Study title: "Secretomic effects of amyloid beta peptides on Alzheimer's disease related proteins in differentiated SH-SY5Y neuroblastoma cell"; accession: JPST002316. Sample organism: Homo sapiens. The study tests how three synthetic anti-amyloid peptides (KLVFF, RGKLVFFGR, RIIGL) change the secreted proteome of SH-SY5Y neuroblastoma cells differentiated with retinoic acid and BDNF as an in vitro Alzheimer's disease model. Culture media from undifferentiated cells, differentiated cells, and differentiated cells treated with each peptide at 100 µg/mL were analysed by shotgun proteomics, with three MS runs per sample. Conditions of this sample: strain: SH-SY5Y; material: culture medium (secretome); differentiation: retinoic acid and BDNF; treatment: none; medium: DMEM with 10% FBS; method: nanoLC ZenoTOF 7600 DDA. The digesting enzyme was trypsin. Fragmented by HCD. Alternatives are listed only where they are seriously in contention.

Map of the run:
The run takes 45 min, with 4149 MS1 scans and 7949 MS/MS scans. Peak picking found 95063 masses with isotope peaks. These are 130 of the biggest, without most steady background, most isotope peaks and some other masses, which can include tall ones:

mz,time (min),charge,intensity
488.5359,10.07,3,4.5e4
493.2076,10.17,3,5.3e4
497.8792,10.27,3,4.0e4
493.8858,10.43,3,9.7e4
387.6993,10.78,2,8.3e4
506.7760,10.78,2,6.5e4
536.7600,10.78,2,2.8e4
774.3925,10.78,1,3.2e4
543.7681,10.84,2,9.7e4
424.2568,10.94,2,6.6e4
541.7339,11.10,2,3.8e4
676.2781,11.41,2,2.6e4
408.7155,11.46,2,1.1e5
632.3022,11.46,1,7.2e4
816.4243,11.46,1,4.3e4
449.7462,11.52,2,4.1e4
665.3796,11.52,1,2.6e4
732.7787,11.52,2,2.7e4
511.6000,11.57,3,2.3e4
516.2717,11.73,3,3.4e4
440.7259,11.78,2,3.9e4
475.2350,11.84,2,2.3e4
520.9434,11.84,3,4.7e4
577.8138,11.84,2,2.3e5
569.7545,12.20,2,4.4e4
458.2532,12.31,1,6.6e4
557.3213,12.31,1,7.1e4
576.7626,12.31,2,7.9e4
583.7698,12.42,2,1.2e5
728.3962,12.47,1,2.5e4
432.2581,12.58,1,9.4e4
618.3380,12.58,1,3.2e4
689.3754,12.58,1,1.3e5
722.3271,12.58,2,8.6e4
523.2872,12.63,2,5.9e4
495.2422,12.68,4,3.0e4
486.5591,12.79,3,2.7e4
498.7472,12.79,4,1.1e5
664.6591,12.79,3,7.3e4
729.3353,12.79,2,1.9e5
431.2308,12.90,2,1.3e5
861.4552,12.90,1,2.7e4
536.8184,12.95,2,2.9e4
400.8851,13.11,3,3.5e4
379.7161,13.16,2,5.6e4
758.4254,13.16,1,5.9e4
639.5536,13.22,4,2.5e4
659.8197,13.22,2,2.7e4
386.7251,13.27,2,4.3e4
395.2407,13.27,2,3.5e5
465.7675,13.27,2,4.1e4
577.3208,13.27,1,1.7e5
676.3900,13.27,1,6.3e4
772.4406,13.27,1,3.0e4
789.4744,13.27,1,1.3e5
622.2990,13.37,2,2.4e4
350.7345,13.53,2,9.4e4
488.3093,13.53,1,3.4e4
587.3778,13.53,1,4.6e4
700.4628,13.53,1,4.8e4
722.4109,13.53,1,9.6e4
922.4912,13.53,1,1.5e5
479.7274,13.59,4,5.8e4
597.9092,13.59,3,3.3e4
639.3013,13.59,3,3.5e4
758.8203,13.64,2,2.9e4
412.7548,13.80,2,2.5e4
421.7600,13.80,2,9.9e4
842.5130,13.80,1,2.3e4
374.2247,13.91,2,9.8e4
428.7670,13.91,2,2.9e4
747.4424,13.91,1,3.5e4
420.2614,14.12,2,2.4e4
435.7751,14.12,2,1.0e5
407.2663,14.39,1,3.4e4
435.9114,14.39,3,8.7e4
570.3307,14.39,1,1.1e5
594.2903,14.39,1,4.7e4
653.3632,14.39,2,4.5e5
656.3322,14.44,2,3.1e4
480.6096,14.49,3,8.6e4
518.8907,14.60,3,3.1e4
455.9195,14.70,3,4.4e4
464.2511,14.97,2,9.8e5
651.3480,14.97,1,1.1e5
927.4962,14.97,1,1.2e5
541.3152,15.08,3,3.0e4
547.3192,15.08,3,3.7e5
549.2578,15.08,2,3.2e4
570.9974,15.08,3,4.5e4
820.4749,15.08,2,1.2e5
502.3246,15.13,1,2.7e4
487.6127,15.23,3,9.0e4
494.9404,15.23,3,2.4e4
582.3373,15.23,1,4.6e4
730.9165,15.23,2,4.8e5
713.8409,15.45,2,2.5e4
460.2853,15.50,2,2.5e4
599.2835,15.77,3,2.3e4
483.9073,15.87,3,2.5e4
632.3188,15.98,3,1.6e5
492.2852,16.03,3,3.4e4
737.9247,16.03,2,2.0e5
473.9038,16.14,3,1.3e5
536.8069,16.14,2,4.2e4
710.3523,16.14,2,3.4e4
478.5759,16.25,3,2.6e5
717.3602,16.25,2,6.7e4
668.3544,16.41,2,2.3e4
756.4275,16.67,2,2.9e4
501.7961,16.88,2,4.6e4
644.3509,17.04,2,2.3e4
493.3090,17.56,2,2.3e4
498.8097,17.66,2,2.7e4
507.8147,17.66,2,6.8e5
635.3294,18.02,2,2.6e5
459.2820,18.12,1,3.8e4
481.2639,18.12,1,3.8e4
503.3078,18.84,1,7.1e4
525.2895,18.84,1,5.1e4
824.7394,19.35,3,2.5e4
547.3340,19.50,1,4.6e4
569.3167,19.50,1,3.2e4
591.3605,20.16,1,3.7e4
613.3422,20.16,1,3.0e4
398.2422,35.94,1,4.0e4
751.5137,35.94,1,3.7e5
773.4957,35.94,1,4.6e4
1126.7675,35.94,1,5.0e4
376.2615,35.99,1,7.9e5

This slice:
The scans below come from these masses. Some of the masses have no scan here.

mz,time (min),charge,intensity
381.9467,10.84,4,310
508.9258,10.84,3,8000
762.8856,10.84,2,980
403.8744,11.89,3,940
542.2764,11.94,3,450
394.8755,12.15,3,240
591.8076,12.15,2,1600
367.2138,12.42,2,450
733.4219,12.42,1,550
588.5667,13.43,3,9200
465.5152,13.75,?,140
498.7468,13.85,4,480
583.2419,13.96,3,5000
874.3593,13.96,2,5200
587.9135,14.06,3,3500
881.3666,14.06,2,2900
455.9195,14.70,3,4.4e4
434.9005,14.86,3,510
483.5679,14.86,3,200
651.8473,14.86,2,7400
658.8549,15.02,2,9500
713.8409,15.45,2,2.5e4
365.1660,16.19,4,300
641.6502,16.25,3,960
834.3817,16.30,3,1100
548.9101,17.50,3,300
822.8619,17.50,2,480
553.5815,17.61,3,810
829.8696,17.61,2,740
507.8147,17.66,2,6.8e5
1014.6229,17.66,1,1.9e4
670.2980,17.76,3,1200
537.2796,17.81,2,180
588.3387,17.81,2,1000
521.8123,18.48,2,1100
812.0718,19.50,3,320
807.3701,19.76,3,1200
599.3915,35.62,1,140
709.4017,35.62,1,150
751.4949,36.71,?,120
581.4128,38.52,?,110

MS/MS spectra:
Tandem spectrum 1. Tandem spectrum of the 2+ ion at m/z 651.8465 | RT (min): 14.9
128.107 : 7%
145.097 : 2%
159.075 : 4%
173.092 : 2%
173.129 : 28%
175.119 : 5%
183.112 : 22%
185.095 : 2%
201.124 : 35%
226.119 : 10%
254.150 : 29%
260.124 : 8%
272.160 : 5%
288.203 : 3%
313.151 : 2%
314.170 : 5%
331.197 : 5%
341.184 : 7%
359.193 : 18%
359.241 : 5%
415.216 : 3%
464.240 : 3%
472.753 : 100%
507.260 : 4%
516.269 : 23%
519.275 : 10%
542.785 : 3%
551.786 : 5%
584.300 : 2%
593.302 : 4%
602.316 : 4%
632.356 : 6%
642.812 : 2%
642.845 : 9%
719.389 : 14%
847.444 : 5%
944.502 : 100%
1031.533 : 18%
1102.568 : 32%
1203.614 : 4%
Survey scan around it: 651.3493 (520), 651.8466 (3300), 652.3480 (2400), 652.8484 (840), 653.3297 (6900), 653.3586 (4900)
Peak labels: {"y8": 944.50, "y8 2+": 472.75, "b2": 201.12, "y10": 1102.57, "b3-H2O": 254.15, "a2": 173.13, "y9 2+": 516.27, "b2-H2O": 183.11, "y9": 1031.53, "b4": 359.19, "y6": 719.39, "internal PQ": 226.12, "y4": 519.28, "parent-H2O 2+": 642.85, "internal TAS": 260.12, "b4-H2O": 341.18, "y5": 632.36, "a4": 331.20, "y7": 847.44, "y1": 175.12, "y10 2+": 551.79, "b3": 272.16, "y3": 359.24, "internal AS": 159.08, "y11 2+": 602.32, "y11-H2O 2+": 593.30, "y9-H2O 2+": 507.26, "y11": 1203.61, "y7-H2O 2+": 415.22, "y8-NH3 2+": 464.24, "y10-H2O 2+": 542.79, "y2": 288.20, "internal SPQ": 313.15, "internal TA-CO": 145.10, "internal TA": 173.09, "b6": 584.30}
Interpretation: VTASPQSLC[+57.0215]ALR
ID confidence: 99%

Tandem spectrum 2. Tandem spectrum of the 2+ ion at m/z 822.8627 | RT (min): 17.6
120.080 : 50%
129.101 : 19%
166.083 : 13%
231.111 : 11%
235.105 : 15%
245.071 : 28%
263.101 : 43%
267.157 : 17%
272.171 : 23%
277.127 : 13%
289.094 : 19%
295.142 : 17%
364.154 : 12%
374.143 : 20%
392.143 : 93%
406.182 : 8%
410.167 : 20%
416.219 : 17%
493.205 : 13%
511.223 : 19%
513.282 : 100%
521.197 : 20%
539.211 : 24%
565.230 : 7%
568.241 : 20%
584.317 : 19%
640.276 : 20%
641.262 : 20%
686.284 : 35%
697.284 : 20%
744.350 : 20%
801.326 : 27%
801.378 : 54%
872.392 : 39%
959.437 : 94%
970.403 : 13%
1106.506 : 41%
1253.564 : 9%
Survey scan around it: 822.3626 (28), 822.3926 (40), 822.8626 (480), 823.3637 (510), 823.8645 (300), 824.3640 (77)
Peak labels: {"y5": 513.28, "y10": 959.44, "b3": 392.14, "y8": 801.38, "imm(F)": 120.08, "b2": 263.10, "y11": 1106.51, "y9": 872.39, "b5": 686.28, "b4": 539.21, "y2": 272.17, "b4-H2O": 521.20, "y7": 744.35, "internal AGC[+57.0215]": 289.09, "a4": 511.22, "y6": 584.32, "internal FF": 295.14, "y4": 416.22, "a2": 235.11, "a3": 364.15, "y12": 1253.56}
Interpretation: FDEFFSAGC[+57.0215]APGSPR
ID confidence: 99%

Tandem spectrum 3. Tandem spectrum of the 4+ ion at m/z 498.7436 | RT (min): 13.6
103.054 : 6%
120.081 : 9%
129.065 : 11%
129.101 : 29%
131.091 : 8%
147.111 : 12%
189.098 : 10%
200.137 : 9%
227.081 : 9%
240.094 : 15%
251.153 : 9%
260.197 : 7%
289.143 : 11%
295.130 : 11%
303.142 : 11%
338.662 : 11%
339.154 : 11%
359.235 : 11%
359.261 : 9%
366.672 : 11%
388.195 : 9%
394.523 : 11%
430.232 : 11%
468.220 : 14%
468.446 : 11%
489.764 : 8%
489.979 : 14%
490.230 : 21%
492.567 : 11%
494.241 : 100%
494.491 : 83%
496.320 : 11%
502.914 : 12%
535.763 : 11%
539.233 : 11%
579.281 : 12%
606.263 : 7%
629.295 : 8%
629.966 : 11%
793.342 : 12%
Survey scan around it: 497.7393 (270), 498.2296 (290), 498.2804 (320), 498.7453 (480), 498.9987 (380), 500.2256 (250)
Peak labels: no ion series assigned
Interpretation: unidentified

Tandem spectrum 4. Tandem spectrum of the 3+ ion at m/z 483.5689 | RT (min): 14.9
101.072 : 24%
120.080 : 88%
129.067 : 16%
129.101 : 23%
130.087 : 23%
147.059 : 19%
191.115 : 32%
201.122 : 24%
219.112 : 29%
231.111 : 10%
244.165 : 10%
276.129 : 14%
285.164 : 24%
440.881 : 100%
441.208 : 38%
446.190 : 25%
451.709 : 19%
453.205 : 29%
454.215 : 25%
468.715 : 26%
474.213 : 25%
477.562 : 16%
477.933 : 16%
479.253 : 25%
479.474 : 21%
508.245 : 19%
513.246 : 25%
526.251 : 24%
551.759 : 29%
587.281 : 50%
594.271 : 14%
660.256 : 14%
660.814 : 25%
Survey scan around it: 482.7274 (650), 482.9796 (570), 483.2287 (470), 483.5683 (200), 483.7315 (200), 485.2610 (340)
Peak labels: no ion series assigned
Interpretation: not identified

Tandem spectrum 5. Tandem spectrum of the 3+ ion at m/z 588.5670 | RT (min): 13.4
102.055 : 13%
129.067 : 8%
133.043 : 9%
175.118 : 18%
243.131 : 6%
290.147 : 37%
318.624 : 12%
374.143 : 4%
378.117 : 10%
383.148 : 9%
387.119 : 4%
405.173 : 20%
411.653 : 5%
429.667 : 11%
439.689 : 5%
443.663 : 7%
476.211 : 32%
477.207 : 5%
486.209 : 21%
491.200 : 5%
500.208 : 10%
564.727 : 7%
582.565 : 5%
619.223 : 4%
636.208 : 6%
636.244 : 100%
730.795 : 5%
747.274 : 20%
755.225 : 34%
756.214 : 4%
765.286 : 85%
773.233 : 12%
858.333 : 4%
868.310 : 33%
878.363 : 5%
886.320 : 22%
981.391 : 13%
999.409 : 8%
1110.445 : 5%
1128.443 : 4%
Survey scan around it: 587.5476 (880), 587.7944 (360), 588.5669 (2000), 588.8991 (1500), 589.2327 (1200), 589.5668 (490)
Peak labels: {"y5": 636.24, "y6": 765.29, "y2": 290.15, "b6-H2O": 755.23, "b7-H2O": 868.31, "y4": 476.21, "b7": 886.32, "y3": 405.17, "y6-H2O": 747.27, "y1": 175.12, "a1": 102.06, "b8-H2O": 981.39, "b6": 773.23, "y5 2+": 318.62, "b6-H2O 2+": 378.12, "b8 2+": 500.21, "imm(C(cam))": 133.04, "y6 2+": 383.15, "b8": 999.41, "b9 2+": 564.73, "b7 2+": 443.66, "parent-H2O 3+": 582.57, "y7 2+": 439.69, "b8-H2O 2+": 491.20, "y7": 878.36, "b9-H2O": 1110.45, "y12 2+": 730.80, "y5-NH3": 619.22, "b6 2+": 387.12, "y6-H2O 2+": 374.14, "b9": 1128.44}
Interpretation: EC[+71.0371]C[+57.0215]HGDLLEC[+57.0215]ADDR
ID confidence: 75%

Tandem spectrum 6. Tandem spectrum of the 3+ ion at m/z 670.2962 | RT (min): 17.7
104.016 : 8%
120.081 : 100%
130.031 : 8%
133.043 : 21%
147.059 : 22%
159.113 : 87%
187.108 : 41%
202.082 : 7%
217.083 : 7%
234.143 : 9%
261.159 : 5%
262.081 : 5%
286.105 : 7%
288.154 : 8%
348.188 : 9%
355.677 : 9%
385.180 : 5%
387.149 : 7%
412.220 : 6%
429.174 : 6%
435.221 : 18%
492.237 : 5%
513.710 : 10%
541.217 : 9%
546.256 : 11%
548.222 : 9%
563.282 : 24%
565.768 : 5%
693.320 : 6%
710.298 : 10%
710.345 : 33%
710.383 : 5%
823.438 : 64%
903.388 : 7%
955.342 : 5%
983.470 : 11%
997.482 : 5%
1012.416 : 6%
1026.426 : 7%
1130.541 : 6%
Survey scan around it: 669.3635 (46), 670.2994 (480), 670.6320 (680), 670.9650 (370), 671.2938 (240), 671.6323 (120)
Peak labels: no ion series assigned
Interpretation: unassigned

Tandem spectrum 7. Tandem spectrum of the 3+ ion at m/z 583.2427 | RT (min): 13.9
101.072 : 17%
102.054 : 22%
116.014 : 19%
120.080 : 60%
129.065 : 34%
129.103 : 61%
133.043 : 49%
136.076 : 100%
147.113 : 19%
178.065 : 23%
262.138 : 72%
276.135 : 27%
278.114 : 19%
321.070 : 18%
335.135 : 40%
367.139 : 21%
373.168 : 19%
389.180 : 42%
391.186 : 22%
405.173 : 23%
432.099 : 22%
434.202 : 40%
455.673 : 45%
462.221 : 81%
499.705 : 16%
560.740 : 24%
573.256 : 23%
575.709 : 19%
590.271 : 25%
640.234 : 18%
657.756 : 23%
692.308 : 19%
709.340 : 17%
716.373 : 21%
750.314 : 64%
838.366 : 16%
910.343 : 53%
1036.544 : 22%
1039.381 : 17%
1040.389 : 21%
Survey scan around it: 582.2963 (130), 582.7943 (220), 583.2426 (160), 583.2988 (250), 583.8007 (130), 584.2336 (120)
Peak labels: {"imm(Y)": 136.08, "y4": 462.22, "y2": 262.14, "y6": 750.31, "y1-H2O": 129.10, "imm(F)": 120.08, "y7": 910.34, "imm(C(cam))": 133.04, "y7 2+": 455.67, "b4": 434.20, "b3": 335.14, "internal FQ": 276.14, "y5": 590.27, "y10 2+": 657.76, "y5-NH3": 573.26, "y3": 391.19, "imm(E)": 102.05, "y6-NH3 2+": 367.14, "y8 isotope": 1040.39, "y1": 147.11, "b2": 278.11, "y9-NH3 2+": 575.71, "y3-H2O": 373.17, "b6-NH3": 692.31, "internal C[+57.0215]C[+57.0215]": 321.07, "imm(Q)": 101.07, "b6": 709.34, "y8": 1039.38, "b7": 838.37}
Interpretation: YNGVFQEC[+57.0215]C[+57.0215]QAEDK
ID confidence: 99%

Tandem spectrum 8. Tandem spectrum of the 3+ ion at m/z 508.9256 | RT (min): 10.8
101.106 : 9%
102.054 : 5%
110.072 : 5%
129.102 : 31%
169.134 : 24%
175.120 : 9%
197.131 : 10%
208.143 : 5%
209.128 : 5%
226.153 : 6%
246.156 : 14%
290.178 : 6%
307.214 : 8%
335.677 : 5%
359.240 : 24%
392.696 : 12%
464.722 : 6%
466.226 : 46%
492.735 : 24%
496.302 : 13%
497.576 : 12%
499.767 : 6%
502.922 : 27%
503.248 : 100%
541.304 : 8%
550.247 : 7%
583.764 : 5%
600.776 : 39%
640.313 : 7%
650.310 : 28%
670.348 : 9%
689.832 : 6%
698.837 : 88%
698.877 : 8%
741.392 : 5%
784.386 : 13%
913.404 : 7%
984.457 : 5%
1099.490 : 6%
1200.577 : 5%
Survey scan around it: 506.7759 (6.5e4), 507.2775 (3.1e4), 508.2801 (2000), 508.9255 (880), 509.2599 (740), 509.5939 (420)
Peak labels: {"parent-NH3 3+": 503.25, "y12 2+": 698.84, "y12 3+": 466.23, "y10 2+": 600.78, "y11 2+": 650.31, "parent-H2O 3+": 502.92, "y3": 359.24, "y8 2+": 492.74, "y2": 246.16, "y6": 784.39, "y4": 496.30, "y6 2+": 392.70, "y1": 175.12, "a1": 101.11, "y5": 670.35, "b5": 541.30, "b3-H2O": 307.21, "y9 2+": 550.25, "b11 2+": 640.31, "y12-H2O 2+": 689.83, "y9": 1099.49, "b2": 226.15, "imm(E)": 102.05, "b2-NH3": 209.13, "y5 2+": 335.68, "y8": 984.46, "imm(H)": 110.07, "b2-H2O": 208.14, "b10 2+": 583.76, "b7": 741.39}
Interpretation: KPVTDAENC[+71.0371]HLAR
ID confidence: 90%

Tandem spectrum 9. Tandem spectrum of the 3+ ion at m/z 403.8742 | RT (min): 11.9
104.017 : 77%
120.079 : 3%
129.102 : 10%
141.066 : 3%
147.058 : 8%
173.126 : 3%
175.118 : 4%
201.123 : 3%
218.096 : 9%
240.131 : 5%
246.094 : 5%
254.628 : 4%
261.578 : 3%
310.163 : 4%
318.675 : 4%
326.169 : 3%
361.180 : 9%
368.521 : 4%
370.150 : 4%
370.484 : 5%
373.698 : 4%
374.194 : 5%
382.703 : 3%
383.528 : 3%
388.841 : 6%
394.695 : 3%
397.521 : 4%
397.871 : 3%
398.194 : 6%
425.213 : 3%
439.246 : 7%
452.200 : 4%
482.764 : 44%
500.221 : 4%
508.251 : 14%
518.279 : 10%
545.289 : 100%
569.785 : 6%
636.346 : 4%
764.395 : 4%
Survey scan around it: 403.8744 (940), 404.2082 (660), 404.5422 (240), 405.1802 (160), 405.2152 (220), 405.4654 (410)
Peak labels: {"y8 2+": 482.76, "y4": 508.25, "y9 2+": 518.28, "y3": 361.18, "a2": 218.10, "a1": 147.06, "y7 2+": 439.25, "parent-NH3 3+": 398.19, "b2": 246.09, "y6-NH3 2+": 374.19, "y5": 636.35, "y6": 764.40, "y6-H2O 2+": 373.70, "y5-NH3 2+": 310.16, "y1": 175.12, "y4 2+": 254.63, "y5 2+": 318.68, "parent-H2O 3+": 397.87, "b7 2+": 425.21, "y6 2+": 382.70, "imm(F)": 120.08}
Interpretation: C[+71.0371]ASLQKFGER
ID confidence: 45%
Other possibilities: C[+71.0371]ASIQKFGER 45%
The sequence fits with Ile and with Leu.

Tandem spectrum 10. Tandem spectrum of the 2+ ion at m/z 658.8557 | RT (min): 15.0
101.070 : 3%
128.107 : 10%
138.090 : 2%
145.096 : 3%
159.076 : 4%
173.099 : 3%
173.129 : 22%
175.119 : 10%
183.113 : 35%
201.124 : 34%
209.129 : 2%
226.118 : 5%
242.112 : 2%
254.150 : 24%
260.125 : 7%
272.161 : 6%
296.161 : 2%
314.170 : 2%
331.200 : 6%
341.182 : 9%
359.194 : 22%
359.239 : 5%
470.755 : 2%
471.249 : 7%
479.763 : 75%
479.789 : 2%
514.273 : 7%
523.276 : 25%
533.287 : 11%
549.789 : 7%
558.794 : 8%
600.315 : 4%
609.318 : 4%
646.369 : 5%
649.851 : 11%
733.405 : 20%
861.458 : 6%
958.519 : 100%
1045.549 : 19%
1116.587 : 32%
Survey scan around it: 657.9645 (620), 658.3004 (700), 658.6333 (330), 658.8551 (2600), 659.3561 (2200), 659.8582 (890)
Relative to scan 1, the neutral mass is about 14.02 Da heavier. Recurring here: that scan's b2, b3, b4, y1 and y3. Shifted by that mass: that scan's y4 to 533.29, y5 to 646.37, y6 to 733.41, y7 to 861.46, y8 to 958.52.
Peak labels: {"y8": 958.52, "y8 2+": 479.76, "b2-H2O": 183.11, "b2": 201.12, "y10": 1116.59, "y9 2+": 523.28, "b3-H2O": 254.15, "a2": 173.13, "b4": 359.19, "y6": 733.41, "y9": 1045.55, "parent-H2O 2+": 649.85, "y4": 533.29, "y1": 175.12, "b4-H2O": 341.18, "y10 2+": 558.79, "internal TAS": 260.13, "y10-H2O 2+": 549.79, "y9-H2O 2+": 514.27, "y8-NH3 2+": 471.25, "y7": 861.46, "a4": 331.20, "b3": 272.16, "internal PQ": 226.12, "y3": 359.24, "y5": 646.37, "internal AS": 159.08, "y11 2+": 609.32, "y11-H2O 2+": 600.32, "imm(Q)": 101.07, "internal TAS-H2O": 242.11, "y8-H2O 2+": 470.76}
Interpretation: VTASPQSLC[+71.0371]ALR
ID confidence: 75%

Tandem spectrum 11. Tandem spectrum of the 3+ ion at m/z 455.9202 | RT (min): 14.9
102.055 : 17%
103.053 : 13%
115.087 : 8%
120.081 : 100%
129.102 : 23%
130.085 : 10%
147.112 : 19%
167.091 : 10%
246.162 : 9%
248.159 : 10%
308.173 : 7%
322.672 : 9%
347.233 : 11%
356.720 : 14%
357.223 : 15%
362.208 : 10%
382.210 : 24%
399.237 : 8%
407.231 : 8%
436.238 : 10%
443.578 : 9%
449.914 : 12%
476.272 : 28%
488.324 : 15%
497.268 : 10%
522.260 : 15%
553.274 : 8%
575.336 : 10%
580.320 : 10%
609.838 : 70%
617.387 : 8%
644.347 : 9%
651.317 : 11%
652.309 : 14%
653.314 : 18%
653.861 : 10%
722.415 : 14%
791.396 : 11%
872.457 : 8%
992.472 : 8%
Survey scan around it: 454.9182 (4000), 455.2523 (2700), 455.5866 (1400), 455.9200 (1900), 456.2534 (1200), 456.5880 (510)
Peak labels: no ion series assigned
Interpretation: unidentified

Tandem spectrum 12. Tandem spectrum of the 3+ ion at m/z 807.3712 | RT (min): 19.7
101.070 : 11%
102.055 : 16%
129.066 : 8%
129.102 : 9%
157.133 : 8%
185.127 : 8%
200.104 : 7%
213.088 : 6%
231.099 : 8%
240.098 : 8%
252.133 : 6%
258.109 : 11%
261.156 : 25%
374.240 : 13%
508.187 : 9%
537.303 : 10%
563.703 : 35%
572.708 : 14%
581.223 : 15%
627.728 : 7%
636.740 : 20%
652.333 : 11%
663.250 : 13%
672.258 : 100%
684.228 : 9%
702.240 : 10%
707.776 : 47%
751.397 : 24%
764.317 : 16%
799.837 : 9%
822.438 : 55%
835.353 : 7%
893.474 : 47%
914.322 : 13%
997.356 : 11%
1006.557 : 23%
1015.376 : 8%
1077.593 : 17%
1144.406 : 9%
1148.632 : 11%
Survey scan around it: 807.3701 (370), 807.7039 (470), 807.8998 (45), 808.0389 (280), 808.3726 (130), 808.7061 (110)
Peak labels: {"y7": 822.44, "y8": 893.47, "y2": 261.16, "y6": 751.40, "y9": 1006.56, "y10": 1077.59, "a1": 102.06, "y3": 374.24, "b8": 914.32, "imm(Q)": 101.07, "internal EQ": 258.11, "b9-H2O": 997.36, "y5": 652.33, "y11": 1148.63, "y4": 537.30, "b6": 702.24, "y1-H2O": 129.10, "b6-H2O": 684.23, "b10": 1144.41, "internal EQ-H2O": 240.10, "internal TE": 231.10, "internal AL-CO": 157.13, "internal AL": 185.13, "b9": 1015.38, "internal QA": 200.10, "internal DP": 213.09}
Interpretation: EPAC[+71.0371]DDPDTEQAALAAVDYINK
ID confidence: 35%
Other possibilities: PEAC[+71.0371]DDPDTEQAALAAVDYINK 35%
The order of two neighbouring residues is in doubt.

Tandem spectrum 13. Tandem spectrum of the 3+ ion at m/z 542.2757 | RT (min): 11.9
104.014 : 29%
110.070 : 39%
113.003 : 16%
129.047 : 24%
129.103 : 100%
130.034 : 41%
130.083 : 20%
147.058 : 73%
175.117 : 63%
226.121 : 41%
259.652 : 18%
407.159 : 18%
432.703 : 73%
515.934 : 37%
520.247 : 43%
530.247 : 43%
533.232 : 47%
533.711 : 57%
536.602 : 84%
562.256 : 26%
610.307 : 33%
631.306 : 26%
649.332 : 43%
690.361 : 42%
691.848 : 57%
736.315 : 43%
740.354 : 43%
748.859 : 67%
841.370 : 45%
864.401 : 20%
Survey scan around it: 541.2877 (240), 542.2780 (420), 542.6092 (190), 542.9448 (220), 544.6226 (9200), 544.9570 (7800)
Peak labels: {"y1-H2O": 129.10, "parent-NH3 3+": 536.60, "y7 2+": 432.70, "y12 2+": 748.86, "y11 2+": 691.85, "y12-NH3 2+": 740.35, "y6": 690.36, "b2-NH3": 226.12, "y10 2+": 610.31, "b5-NH3": 631.31, "y7": 864.40, "y4 2+": 259.65, "internal NYE": 407.16}
Interpretation: KNYELLC[+71.0371]GDNTRK
ID confidence: 90%

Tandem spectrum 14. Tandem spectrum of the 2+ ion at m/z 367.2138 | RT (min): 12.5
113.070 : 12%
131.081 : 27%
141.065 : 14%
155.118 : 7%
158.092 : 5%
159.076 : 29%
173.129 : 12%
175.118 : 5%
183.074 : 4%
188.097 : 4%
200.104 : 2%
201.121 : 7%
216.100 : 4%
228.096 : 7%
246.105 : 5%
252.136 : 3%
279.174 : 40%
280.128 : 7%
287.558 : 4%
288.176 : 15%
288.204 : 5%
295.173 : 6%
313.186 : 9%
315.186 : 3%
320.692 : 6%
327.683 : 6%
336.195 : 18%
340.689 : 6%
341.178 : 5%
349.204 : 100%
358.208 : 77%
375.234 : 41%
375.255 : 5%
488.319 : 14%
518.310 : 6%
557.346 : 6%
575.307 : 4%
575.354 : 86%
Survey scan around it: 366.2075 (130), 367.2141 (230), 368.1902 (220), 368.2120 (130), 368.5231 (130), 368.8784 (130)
Peak labels: {"y5": 575.35, "parent-H2O 2+": 358.21, "y3": 375.23, "y5-H2O 2+": 279.17, "b2": 159.08, "a2": 131.08, "y5 2+": 288.18, "b2-H2O": 141.07, "y4": 488.32, "internal SL-CO": 173.13, "internal SL": 201.12, "b3-H2O": 228.10, "y5-H2O": 557.35, "y1": 175.12, "b4-H2O": 341.18, "y1-NH3": 158.09, "b3": 246.11, "y2": 288.20}
Interpretation: GTSLSIR
ID confidence: 95%

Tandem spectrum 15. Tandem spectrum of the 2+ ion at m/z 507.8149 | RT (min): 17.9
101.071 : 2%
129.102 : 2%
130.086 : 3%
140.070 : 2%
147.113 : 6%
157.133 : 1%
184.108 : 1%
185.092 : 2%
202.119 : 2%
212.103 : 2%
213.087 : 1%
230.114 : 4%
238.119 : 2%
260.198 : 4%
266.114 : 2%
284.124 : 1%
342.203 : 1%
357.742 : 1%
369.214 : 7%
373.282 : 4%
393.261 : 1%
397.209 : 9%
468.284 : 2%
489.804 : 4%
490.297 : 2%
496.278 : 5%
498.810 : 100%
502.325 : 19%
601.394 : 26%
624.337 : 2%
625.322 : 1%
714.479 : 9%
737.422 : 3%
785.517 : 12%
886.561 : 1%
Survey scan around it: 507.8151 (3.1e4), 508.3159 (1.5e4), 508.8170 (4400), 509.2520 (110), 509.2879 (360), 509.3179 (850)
Peak labels: {"parent-H2O 2+": 498.81, "y5": 601.39, "y4": 502.33, "y7": 785.52, "b4-NH3": 397.21, "y6": 714.48, "y1": 147.11, "b5-NH3": 496.28, "b2": 230.11, "y2": 260.20, "y3": 373.28, "b7-H2O": 737.42, "y1-NH3": 130.09, "b6-H2O": 624.34, "y1-H2O": 129.10, "b2-H2O": 212.10, "a2": 202.12, "a1": 101.07, "y6 2+": 357.74, "y8": 886.56, "b2-NH3": 213.09, "b6-NH3": 625.32, "y7 2+": 393.26, "internal LVE": 342.20, "b3-NH3": 284.12}
Interpretation: QTALVELLK
ID confidence: 99%

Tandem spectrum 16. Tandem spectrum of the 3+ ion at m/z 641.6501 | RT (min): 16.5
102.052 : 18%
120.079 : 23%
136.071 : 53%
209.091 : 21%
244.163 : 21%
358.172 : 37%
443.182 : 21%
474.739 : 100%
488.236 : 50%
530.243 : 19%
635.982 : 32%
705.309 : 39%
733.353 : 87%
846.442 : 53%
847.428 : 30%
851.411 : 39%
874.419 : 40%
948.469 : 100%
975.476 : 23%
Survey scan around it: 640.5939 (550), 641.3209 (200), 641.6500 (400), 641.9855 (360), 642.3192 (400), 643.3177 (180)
Peak labels: no ion series assigned
Interpretation: not identified

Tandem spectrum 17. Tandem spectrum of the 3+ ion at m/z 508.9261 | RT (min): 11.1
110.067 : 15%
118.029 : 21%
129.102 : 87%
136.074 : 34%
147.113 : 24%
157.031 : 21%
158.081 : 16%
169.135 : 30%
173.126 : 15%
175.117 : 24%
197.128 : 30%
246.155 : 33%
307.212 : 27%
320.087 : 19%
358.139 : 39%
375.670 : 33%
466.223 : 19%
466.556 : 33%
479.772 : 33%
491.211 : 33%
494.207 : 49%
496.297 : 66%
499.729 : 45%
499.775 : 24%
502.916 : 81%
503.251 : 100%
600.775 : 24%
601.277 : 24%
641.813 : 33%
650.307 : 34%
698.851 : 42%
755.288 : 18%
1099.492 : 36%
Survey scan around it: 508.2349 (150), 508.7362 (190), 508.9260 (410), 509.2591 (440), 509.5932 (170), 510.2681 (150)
Peak labels: no ion series assigned
Interpretation: none found

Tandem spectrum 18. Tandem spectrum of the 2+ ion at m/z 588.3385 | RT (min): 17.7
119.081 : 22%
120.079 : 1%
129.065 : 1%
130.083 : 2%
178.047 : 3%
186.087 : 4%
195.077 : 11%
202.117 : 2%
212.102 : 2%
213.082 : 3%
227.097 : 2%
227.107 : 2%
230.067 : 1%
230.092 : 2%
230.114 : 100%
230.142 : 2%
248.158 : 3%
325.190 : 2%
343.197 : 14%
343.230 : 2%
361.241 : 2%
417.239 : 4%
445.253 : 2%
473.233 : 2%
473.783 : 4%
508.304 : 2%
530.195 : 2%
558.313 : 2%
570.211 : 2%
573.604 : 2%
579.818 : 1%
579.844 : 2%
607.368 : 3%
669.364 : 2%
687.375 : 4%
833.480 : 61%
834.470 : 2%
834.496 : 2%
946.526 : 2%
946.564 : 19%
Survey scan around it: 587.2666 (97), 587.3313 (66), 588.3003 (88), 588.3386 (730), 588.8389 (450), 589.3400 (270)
Peak labels: {"b2": 230.11, "y7": 833.48, "y8": 946.56, "b3": 343.20, "y7 2+": 417.24, "y8 2+": 473.78, "y2": 248.16, "a2": 202.12, "b2-H2O": 212.10, "b3-H2O": 325.19, "y3-H2O": 343.23, "y3": 361.24, "y4": 508.30, "parent-NH3 2+": 579.82, "imm(F)": 120.08}
Interpretation: TQIPEVFLTK
ID confidence: 99%

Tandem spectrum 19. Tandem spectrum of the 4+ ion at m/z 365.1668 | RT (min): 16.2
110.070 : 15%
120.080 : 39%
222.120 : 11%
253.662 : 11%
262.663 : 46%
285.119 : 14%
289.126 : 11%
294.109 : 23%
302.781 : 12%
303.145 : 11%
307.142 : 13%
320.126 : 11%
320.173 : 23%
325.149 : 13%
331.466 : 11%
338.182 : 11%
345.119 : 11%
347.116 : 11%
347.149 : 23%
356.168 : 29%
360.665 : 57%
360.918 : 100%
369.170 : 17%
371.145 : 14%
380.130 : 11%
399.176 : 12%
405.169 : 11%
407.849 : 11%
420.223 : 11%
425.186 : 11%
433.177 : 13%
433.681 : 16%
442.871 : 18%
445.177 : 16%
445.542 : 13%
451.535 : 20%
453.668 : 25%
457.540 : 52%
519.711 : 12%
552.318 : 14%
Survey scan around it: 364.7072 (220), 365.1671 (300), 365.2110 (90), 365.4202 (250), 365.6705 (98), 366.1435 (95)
Peak labels: {"parent-H2O 4+": 360.67, "y11 3+": 457.54, "imm(F)": 120.08, "y7 2+": 453.67, "y4 2+": 294.11, "b3-H2O": 320.17, "imm(H)": 110.07, "b5": 552.32, "y2": 307.14, "b9 2+": 519.71, "b3": 338.18, "y6 2+": 380.13, "y3": 420.22}
Interpretation: SLHTLFGDELC[+57.0215]K plus a calcium ion in place of two protons (+37.947 Da), site not determined
ID confidence: 90%

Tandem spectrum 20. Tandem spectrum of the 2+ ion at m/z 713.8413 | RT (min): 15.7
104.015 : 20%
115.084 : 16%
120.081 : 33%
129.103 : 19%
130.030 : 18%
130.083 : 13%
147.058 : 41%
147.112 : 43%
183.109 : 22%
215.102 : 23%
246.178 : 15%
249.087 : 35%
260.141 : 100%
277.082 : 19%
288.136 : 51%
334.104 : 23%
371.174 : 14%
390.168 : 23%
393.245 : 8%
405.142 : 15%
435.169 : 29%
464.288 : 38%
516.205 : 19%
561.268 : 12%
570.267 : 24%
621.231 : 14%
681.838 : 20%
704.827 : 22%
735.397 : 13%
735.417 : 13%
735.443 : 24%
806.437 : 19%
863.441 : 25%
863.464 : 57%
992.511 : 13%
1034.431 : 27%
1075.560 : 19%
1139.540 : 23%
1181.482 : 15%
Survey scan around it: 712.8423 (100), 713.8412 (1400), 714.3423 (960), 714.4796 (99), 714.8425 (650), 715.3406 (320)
Peak labels: {"a2": 260.14, "y9": 863.46, "b2": 288.14, "y1": 147.11, "a1": 147.06, "y4": 464.29, "internal M[+15.9949]E-CO": 249.09, "imm(F)": 120.08, "b3": 435.17, "b10": 1034.43, "y11 2+": 570.27, "internal DV": 215.10, "internal M[+15.9949]EG": 334.10, "internal LM[+15.9949]E": 390.17, "y11": 1139.54, "parent-H2O 2+": 704.83, "parent-CH4SO 2+": 681.84, "internal M[+15.9949]E": 277.08, "y8": 806.44, "y2": 246.18, "internal M[+15.9949]EGA": 405.14, "b11": 1181.48, "b3-CH4SO": 371.17, "b5": 621.23, "y7": 735.40, "y10": 992.51, "y1-NH3": 130.08, "y11-H2O 2+": 561.27, "y3": 393.25}
Interpretation: C[+71.0371]LM[+15.9949]EGAGDVAFVK
ID confidence: 75%

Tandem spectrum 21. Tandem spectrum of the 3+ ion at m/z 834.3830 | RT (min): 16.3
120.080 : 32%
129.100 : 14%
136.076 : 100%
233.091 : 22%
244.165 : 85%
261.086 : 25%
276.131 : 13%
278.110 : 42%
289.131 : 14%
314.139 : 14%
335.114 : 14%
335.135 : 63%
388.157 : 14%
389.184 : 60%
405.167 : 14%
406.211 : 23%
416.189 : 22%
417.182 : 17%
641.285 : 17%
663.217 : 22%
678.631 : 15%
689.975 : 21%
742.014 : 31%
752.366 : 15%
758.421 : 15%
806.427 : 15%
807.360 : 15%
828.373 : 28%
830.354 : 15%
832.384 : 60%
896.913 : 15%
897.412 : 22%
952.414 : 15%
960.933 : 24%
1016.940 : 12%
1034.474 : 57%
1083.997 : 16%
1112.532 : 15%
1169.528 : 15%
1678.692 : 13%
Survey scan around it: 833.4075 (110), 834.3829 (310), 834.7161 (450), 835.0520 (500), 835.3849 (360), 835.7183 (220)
Peak labels: {"imm(Y)": 136.08, "y2": 244.17, "b3": 335.14, "y14 2+": 832.38, "y17 2+": 1034.47, "b2": 278.11, "imm(F)": 120.08, "y19 3+": 742.01, "parent-H2O 3+": 828.37, "b2-NH3": 261.09, "y16 2+": 960.93, "b4-H2O": 416.19, "y15 2+ isotope": 897.41, "b4-NH3": 417.18, "y18 2+": 1084.00, "y15 2+": 896.91, "y16-NH3 2+": 952.41, "y20 2+": 1169.53, "y13 2+": 752.37, "y7": 758.42}
Interpretation: YNGVFQEC[+57.0215]C[+57.0215]QAE[+14.0157]DKGAC[+57.0215]LLPK
ID confidence: 35%
Other possibilities: YNGVFQEC[+57.0215]C[+57.0215]QAED[+14.0157]KGAC[+57.0215]LLPK 30%; YNGVFQEC[+57.0215]C[+57.0215]QAEDK[+14.0157]GAC[+57.0215]LLPK 20%
Positional isomers that this scan does not fully resolve.

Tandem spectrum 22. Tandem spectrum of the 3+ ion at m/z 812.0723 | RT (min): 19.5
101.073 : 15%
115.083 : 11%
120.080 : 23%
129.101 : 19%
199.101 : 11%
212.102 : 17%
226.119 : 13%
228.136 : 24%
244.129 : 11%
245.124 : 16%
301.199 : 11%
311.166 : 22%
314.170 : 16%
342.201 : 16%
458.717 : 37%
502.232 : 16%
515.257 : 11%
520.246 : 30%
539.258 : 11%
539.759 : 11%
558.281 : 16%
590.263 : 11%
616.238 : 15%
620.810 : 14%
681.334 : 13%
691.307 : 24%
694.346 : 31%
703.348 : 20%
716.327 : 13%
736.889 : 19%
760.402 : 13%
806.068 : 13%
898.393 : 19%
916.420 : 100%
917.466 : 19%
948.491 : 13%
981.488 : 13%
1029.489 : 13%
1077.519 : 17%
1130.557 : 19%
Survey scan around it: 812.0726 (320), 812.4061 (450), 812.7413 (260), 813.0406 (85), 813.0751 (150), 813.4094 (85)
Peak labels: no ion series assigned
Interpretation: no confident match

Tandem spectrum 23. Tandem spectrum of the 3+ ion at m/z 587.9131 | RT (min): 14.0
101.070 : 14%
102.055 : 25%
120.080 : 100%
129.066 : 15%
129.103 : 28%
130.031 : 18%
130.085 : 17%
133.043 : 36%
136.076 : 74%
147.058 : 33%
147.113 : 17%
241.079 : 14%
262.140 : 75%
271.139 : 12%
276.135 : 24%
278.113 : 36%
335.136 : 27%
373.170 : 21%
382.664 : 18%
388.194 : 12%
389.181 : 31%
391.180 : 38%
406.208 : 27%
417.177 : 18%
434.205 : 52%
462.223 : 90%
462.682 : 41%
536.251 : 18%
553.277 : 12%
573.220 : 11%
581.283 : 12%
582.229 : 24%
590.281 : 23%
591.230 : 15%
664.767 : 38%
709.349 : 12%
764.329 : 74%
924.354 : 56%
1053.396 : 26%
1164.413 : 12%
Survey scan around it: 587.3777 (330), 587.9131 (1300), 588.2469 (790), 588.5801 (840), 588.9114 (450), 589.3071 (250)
Compared with scan 7, this peptide measures about 14.01 Da heavier. The peaks in common include scan 7's b2, b3, b4, y1, y2, y3, y4 and y5. Moved by the same mass, divided by the ion's charge: that scan's y6 to 764.33, y7 to 924.35, y7 2+ to 462.68, y8 to 1053.40, y10 2+ to 664.77.
Peak labels: {"imm(F)": 120.08, "y4": 462.22, "y2": 262.14, "imm(Y)": 136.08, "y6": 764.33, "y7": 924.35, "b4": 434.21, "y7 2+": 462.68, "y10 2+": 664.77, "y3": 391.18, "imm(C(cam))": 133.04, "b2": 278.11, "y1-H2O": 129.10, "b3": 335.14, "a4": 406.21, "y8": 1053.40, "imm(E)": 102.06, "internal FQ": 276.14, "parent-NH3 3+": 582.23, "y5": 590.28, "y3-H2O": 373.17, "b4-NH3": 417.18, "y6 2+": 382.66, "y1": 147.11, "y1-NH3": 130.09, "y9 2+": 591.23, "imm(Q)": 101.07, "a5": 553.28, "internal NGV": 271.14, "b5": 581.28, "y9-NH3": 1164.41}
Interpretation: YNGVFQEC[+57.0215]C[+71.0371]QAEDK
ID confidence: 90%

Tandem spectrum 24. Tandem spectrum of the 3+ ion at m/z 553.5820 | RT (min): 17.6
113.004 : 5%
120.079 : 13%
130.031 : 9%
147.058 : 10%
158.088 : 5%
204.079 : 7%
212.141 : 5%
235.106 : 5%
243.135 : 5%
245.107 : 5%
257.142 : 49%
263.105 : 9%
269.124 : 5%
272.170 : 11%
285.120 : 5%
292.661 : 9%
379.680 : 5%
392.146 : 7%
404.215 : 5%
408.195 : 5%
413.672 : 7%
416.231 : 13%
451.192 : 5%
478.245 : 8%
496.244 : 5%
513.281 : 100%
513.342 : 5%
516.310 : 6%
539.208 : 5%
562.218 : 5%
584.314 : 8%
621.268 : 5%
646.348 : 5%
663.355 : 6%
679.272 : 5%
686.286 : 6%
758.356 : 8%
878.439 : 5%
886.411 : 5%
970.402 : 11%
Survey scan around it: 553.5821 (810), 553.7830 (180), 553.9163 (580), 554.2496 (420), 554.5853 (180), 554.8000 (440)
Against scan 2, this peptide measures about 14.01 Da heavier. Recurring here: that scan's b2, b3, b4, b5, y2, y5 and y6. Moved by the same mass: that scan's y7 to 758.36, y9 to 886.41.
Peak labels: {"y5": 513.28, "y5 2+": 257.14, "imm(F)": 120.08, "y4": 416.23, "y2": 272.17, "b2": 263.11, "y6 2+": 292.66, "y6": 584.31, "y7": 758.36, "b3": 392.15, "b5": 686.29, "y7 2+": 379.68, "y8 2+": 408.20, "y5-NH3": 496.24, "b4": 539.21, "y9": 886.41, "a2": 235.11}
Interpretation: FDEFFSAGC[+71.0371]APGSPR
ID confidence: 90%

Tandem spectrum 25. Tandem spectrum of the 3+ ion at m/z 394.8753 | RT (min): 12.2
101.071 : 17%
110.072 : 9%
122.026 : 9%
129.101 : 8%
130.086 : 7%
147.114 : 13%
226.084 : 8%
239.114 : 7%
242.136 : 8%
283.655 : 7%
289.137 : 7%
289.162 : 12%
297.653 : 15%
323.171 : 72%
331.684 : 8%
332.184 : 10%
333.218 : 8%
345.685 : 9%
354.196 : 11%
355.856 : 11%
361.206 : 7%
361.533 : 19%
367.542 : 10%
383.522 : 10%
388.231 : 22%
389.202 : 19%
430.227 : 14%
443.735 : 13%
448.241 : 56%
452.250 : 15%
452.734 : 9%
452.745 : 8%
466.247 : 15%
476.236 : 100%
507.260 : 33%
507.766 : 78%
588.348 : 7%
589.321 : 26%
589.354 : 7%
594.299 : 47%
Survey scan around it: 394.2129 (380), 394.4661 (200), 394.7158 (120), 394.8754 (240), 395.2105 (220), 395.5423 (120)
Peak labels: {"y4": 476.24, "b5": 594.30, "y5": 589.32, "parent-NH3 3+": 389.20, "imm(Q)": 101.07, "b5 2+": 297.65, "b4": 466.25, "y1": 147.11, "b6 2+": 354.20, "b6-NH3 2+": 345.69, "imm(H)": 110.07, "y1-H2O": 129.10, "b2": 239.11, "y1-NH3": 130.09, "y3": 361.21, "b5-NH3 2+": 289.14}
Interpretation: HTLNQIDS[+27.9949]VK
ID confidence: 85%

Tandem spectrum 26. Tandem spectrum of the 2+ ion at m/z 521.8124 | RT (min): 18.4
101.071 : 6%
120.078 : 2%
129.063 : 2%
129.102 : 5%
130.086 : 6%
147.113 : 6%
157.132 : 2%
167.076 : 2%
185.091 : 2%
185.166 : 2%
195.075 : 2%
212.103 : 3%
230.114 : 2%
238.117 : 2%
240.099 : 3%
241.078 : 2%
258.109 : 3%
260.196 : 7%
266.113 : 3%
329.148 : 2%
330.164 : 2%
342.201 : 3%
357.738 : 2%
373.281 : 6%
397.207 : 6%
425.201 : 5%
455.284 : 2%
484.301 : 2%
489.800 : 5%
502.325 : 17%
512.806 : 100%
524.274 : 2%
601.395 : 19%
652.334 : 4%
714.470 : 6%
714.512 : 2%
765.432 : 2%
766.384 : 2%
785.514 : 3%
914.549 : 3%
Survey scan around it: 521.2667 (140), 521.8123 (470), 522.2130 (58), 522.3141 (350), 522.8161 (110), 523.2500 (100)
Against scan 15, the neutral mass is about 28.00 Da heavier. Recurring here: scan 15's y1, y2, y3, y4, y5, y6, y6 2+ and y7. Shifted by that mass: scan 15's b2 to 258.11, y8 to 914.55.
Peak labels: {"parent-H2O 2+": 512.81, "y5": 601.40, "y4": 502.33, "y2": 260.20, "y3": 373.28, "y1": 147.11, "a1": 101.07, "y1-NH3": 130.09, "y6": 714.47, "b4-NH3": 425.20, "y1-H2O": 129.10, "b6-H2O": 652.33, "internal LVE": 342.20, "y7": 785.51, "b2": 258.11, "y8": 914.55, "b2-H2O": 240.10, "y6 2+": 357.74, "internal LVEL": 455.28, "b7-NH3": 766.38, "a2": 230.11, "b5-NH3": 524.27, "b2-NH3": 241.08, "b3": 329.15}
Interpretation: QT[+27.9949]ALVELLK
ID confidence: 75%
Other possibilities: [+27.9949]-QTALVELLK 15%
Positional isomers that this scan does not fully resolve.

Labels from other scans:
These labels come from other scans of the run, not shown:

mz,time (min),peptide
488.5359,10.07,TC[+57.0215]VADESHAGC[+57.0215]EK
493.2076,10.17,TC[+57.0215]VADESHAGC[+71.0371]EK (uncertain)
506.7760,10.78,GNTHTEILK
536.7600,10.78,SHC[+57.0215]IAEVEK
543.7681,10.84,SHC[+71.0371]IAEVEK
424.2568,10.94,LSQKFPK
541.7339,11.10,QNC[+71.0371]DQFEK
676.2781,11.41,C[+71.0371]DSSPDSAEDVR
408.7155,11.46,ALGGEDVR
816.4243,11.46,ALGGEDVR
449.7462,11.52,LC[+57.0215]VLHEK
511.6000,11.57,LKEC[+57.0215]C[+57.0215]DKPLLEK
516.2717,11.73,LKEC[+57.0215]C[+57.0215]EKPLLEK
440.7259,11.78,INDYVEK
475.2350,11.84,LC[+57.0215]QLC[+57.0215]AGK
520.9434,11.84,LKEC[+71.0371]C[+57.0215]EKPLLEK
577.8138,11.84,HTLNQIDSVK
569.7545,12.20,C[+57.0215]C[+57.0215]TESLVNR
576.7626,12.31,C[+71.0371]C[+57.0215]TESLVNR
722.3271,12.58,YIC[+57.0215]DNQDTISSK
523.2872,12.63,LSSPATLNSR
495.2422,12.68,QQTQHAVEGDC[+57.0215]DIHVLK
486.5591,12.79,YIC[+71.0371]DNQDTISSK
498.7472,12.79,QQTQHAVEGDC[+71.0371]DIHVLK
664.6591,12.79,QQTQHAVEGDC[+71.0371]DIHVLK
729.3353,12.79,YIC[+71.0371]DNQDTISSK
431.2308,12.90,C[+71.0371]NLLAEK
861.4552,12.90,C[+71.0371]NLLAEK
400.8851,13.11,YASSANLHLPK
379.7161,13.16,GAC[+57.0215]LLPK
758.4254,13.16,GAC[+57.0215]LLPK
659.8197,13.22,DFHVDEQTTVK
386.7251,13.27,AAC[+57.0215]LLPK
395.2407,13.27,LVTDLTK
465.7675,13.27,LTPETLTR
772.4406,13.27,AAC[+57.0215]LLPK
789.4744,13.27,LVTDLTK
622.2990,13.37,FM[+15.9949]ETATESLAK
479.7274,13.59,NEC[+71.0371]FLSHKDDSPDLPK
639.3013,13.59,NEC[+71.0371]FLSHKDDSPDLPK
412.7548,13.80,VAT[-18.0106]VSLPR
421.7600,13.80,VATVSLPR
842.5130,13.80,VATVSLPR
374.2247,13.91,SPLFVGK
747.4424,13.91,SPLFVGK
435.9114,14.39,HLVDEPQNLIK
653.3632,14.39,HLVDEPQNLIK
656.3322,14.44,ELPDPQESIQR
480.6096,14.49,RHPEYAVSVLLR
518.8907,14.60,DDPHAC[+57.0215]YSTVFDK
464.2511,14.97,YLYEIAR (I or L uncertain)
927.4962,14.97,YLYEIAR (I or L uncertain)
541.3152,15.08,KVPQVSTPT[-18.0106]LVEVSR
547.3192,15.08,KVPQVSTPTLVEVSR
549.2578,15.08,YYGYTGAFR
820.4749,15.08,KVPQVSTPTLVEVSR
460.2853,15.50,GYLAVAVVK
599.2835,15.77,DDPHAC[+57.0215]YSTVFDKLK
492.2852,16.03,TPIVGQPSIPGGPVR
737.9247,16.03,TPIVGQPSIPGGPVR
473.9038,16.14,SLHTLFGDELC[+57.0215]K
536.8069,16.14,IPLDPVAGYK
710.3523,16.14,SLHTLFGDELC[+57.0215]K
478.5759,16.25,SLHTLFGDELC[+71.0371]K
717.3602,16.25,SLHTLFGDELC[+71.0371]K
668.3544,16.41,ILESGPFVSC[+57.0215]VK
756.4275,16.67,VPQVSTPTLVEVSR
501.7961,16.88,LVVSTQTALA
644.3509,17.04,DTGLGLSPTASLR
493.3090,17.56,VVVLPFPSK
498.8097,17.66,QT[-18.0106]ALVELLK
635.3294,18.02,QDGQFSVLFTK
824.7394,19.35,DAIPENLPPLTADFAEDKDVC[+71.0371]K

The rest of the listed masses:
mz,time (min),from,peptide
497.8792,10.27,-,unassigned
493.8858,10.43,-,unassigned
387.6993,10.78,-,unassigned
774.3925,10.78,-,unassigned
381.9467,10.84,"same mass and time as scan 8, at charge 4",KPVTDAENC[+71.0371]HLAR
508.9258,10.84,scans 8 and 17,KPVTDAENC[+71.0371]HLAR
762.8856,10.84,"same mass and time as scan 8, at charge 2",KPVTDAENC[+71.0371]HLAR
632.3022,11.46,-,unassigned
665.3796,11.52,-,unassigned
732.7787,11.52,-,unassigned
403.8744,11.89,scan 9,C[+71.0371]ASLQKFGER (I or L uncertain)
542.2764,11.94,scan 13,KNYELLC[+71.0371]GDNTRK
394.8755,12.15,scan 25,HTLNQIDS[+27.9949]VK
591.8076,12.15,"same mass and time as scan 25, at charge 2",HTLNQIDS[+27.9949]VK
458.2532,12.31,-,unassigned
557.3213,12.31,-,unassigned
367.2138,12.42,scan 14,GTSLSIR
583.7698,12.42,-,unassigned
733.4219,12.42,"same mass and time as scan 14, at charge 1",GTSLSIR
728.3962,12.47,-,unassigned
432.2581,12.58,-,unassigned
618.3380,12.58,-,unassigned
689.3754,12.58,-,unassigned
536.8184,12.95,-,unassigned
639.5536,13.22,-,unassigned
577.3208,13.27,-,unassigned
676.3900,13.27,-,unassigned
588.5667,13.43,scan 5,EC[+71.0371]C[+57.0215]HGDLLEC[+57.0215]ADDR (uncertain)
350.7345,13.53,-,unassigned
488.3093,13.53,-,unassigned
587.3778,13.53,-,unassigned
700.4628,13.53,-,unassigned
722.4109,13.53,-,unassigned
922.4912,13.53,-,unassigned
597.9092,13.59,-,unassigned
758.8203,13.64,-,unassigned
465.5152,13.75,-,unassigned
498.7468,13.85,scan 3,unassigned
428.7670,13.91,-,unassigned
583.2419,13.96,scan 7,YNGVFQEC[+57.0215]C[+57.0215]QAEDK
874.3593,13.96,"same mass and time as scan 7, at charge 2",YNGVFQEC[+57.0215]C[+57.0215]QAEDK
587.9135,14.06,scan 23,YNGVFQEC[+57.0215]C[+71.0371]QAEDK
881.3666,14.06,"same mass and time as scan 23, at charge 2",YNGVFQEC[+57.0215]C[+71.0371]QAEDK
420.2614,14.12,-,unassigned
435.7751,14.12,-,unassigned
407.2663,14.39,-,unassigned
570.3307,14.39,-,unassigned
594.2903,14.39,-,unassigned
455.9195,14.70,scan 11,unassigned
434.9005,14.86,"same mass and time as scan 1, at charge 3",VTASPQSLC[+57.0215]ALR
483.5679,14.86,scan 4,unassigned
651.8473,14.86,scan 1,VTASPQSLC[+57.0215]ALR
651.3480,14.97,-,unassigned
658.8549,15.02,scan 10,VTASPQSLC[+71.0371]ALR (uncertain)
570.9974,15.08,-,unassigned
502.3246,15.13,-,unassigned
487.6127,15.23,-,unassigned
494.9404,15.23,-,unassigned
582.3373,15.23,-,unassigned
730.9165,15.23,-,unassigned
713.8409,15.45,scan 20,C[+71.0371]LM[+15.9949]EGAGDVAFVK (uncertain)
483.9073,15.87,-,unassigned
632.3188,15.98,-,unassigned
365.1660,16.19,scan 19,SLHTLFGDELC[+57.0215]K + a calcium ion in place of two protons (+37.947 Da) (site open)
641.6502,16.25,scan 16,unassigned
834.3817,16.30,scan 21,YNGVFQEC[+57.0215]C[+57.0215]QAE[+14.0157]DKGAC[+57.0215]LLPK (site uncertain)
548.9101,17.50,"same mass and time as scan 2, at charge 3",FDEFFSAGC[+57.0215]APGSPR
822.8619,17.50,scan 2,FDEFFSAGC[+57.0215]APGSPR
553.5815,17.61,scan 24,FDEFFSAGC[+71.0371]APGSPR
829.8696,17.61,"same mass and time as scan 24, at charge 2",FDEFFSAGC[+71.0371]APGSPR
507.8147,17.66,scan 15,QTALVELLK
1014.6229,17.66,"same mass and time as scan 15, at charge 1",QTALVELLK
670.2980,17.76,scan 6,unassigned
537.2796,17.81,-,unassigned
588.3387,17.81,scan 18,TQIPEVFLTK
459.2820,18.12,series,"probably an ethoxylated polymer, in a series 44.026 Da apart in neutral mass"
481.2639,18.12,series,"probably an ethoxylated polymer, in a series 44.026 Da apart in neutral mass"
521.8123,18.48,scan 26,QT[+27.9949]ALVELLK (site uncertain)
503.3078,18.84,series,"probably an ethoxylated polymer, in a series 44.026 Da apart in neutral mass"
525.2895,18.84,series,"probably an ethoxylated polymer, in a series 44.026 Da apart in neutral mass"
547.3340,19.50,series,"probably an ethoxylated polymer, in a series 44.026 Da apart in neutral mass"
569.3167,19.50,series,"probably an ethoxylated polymer, in a series 44.026 Da apart in neutral mass"
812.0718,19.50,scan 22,unassigned
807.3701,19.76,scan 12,EPAC[+71.0371]DDPDTEQAALAAVDYINK (only a guess)
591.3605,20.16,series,"probably an ethoxylated polymer, in a series 44.026 Da apart in neutral mass"
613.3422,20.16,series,"probably an ethoxylated polymer, in a series 44.026 Da apart in neutral mass"
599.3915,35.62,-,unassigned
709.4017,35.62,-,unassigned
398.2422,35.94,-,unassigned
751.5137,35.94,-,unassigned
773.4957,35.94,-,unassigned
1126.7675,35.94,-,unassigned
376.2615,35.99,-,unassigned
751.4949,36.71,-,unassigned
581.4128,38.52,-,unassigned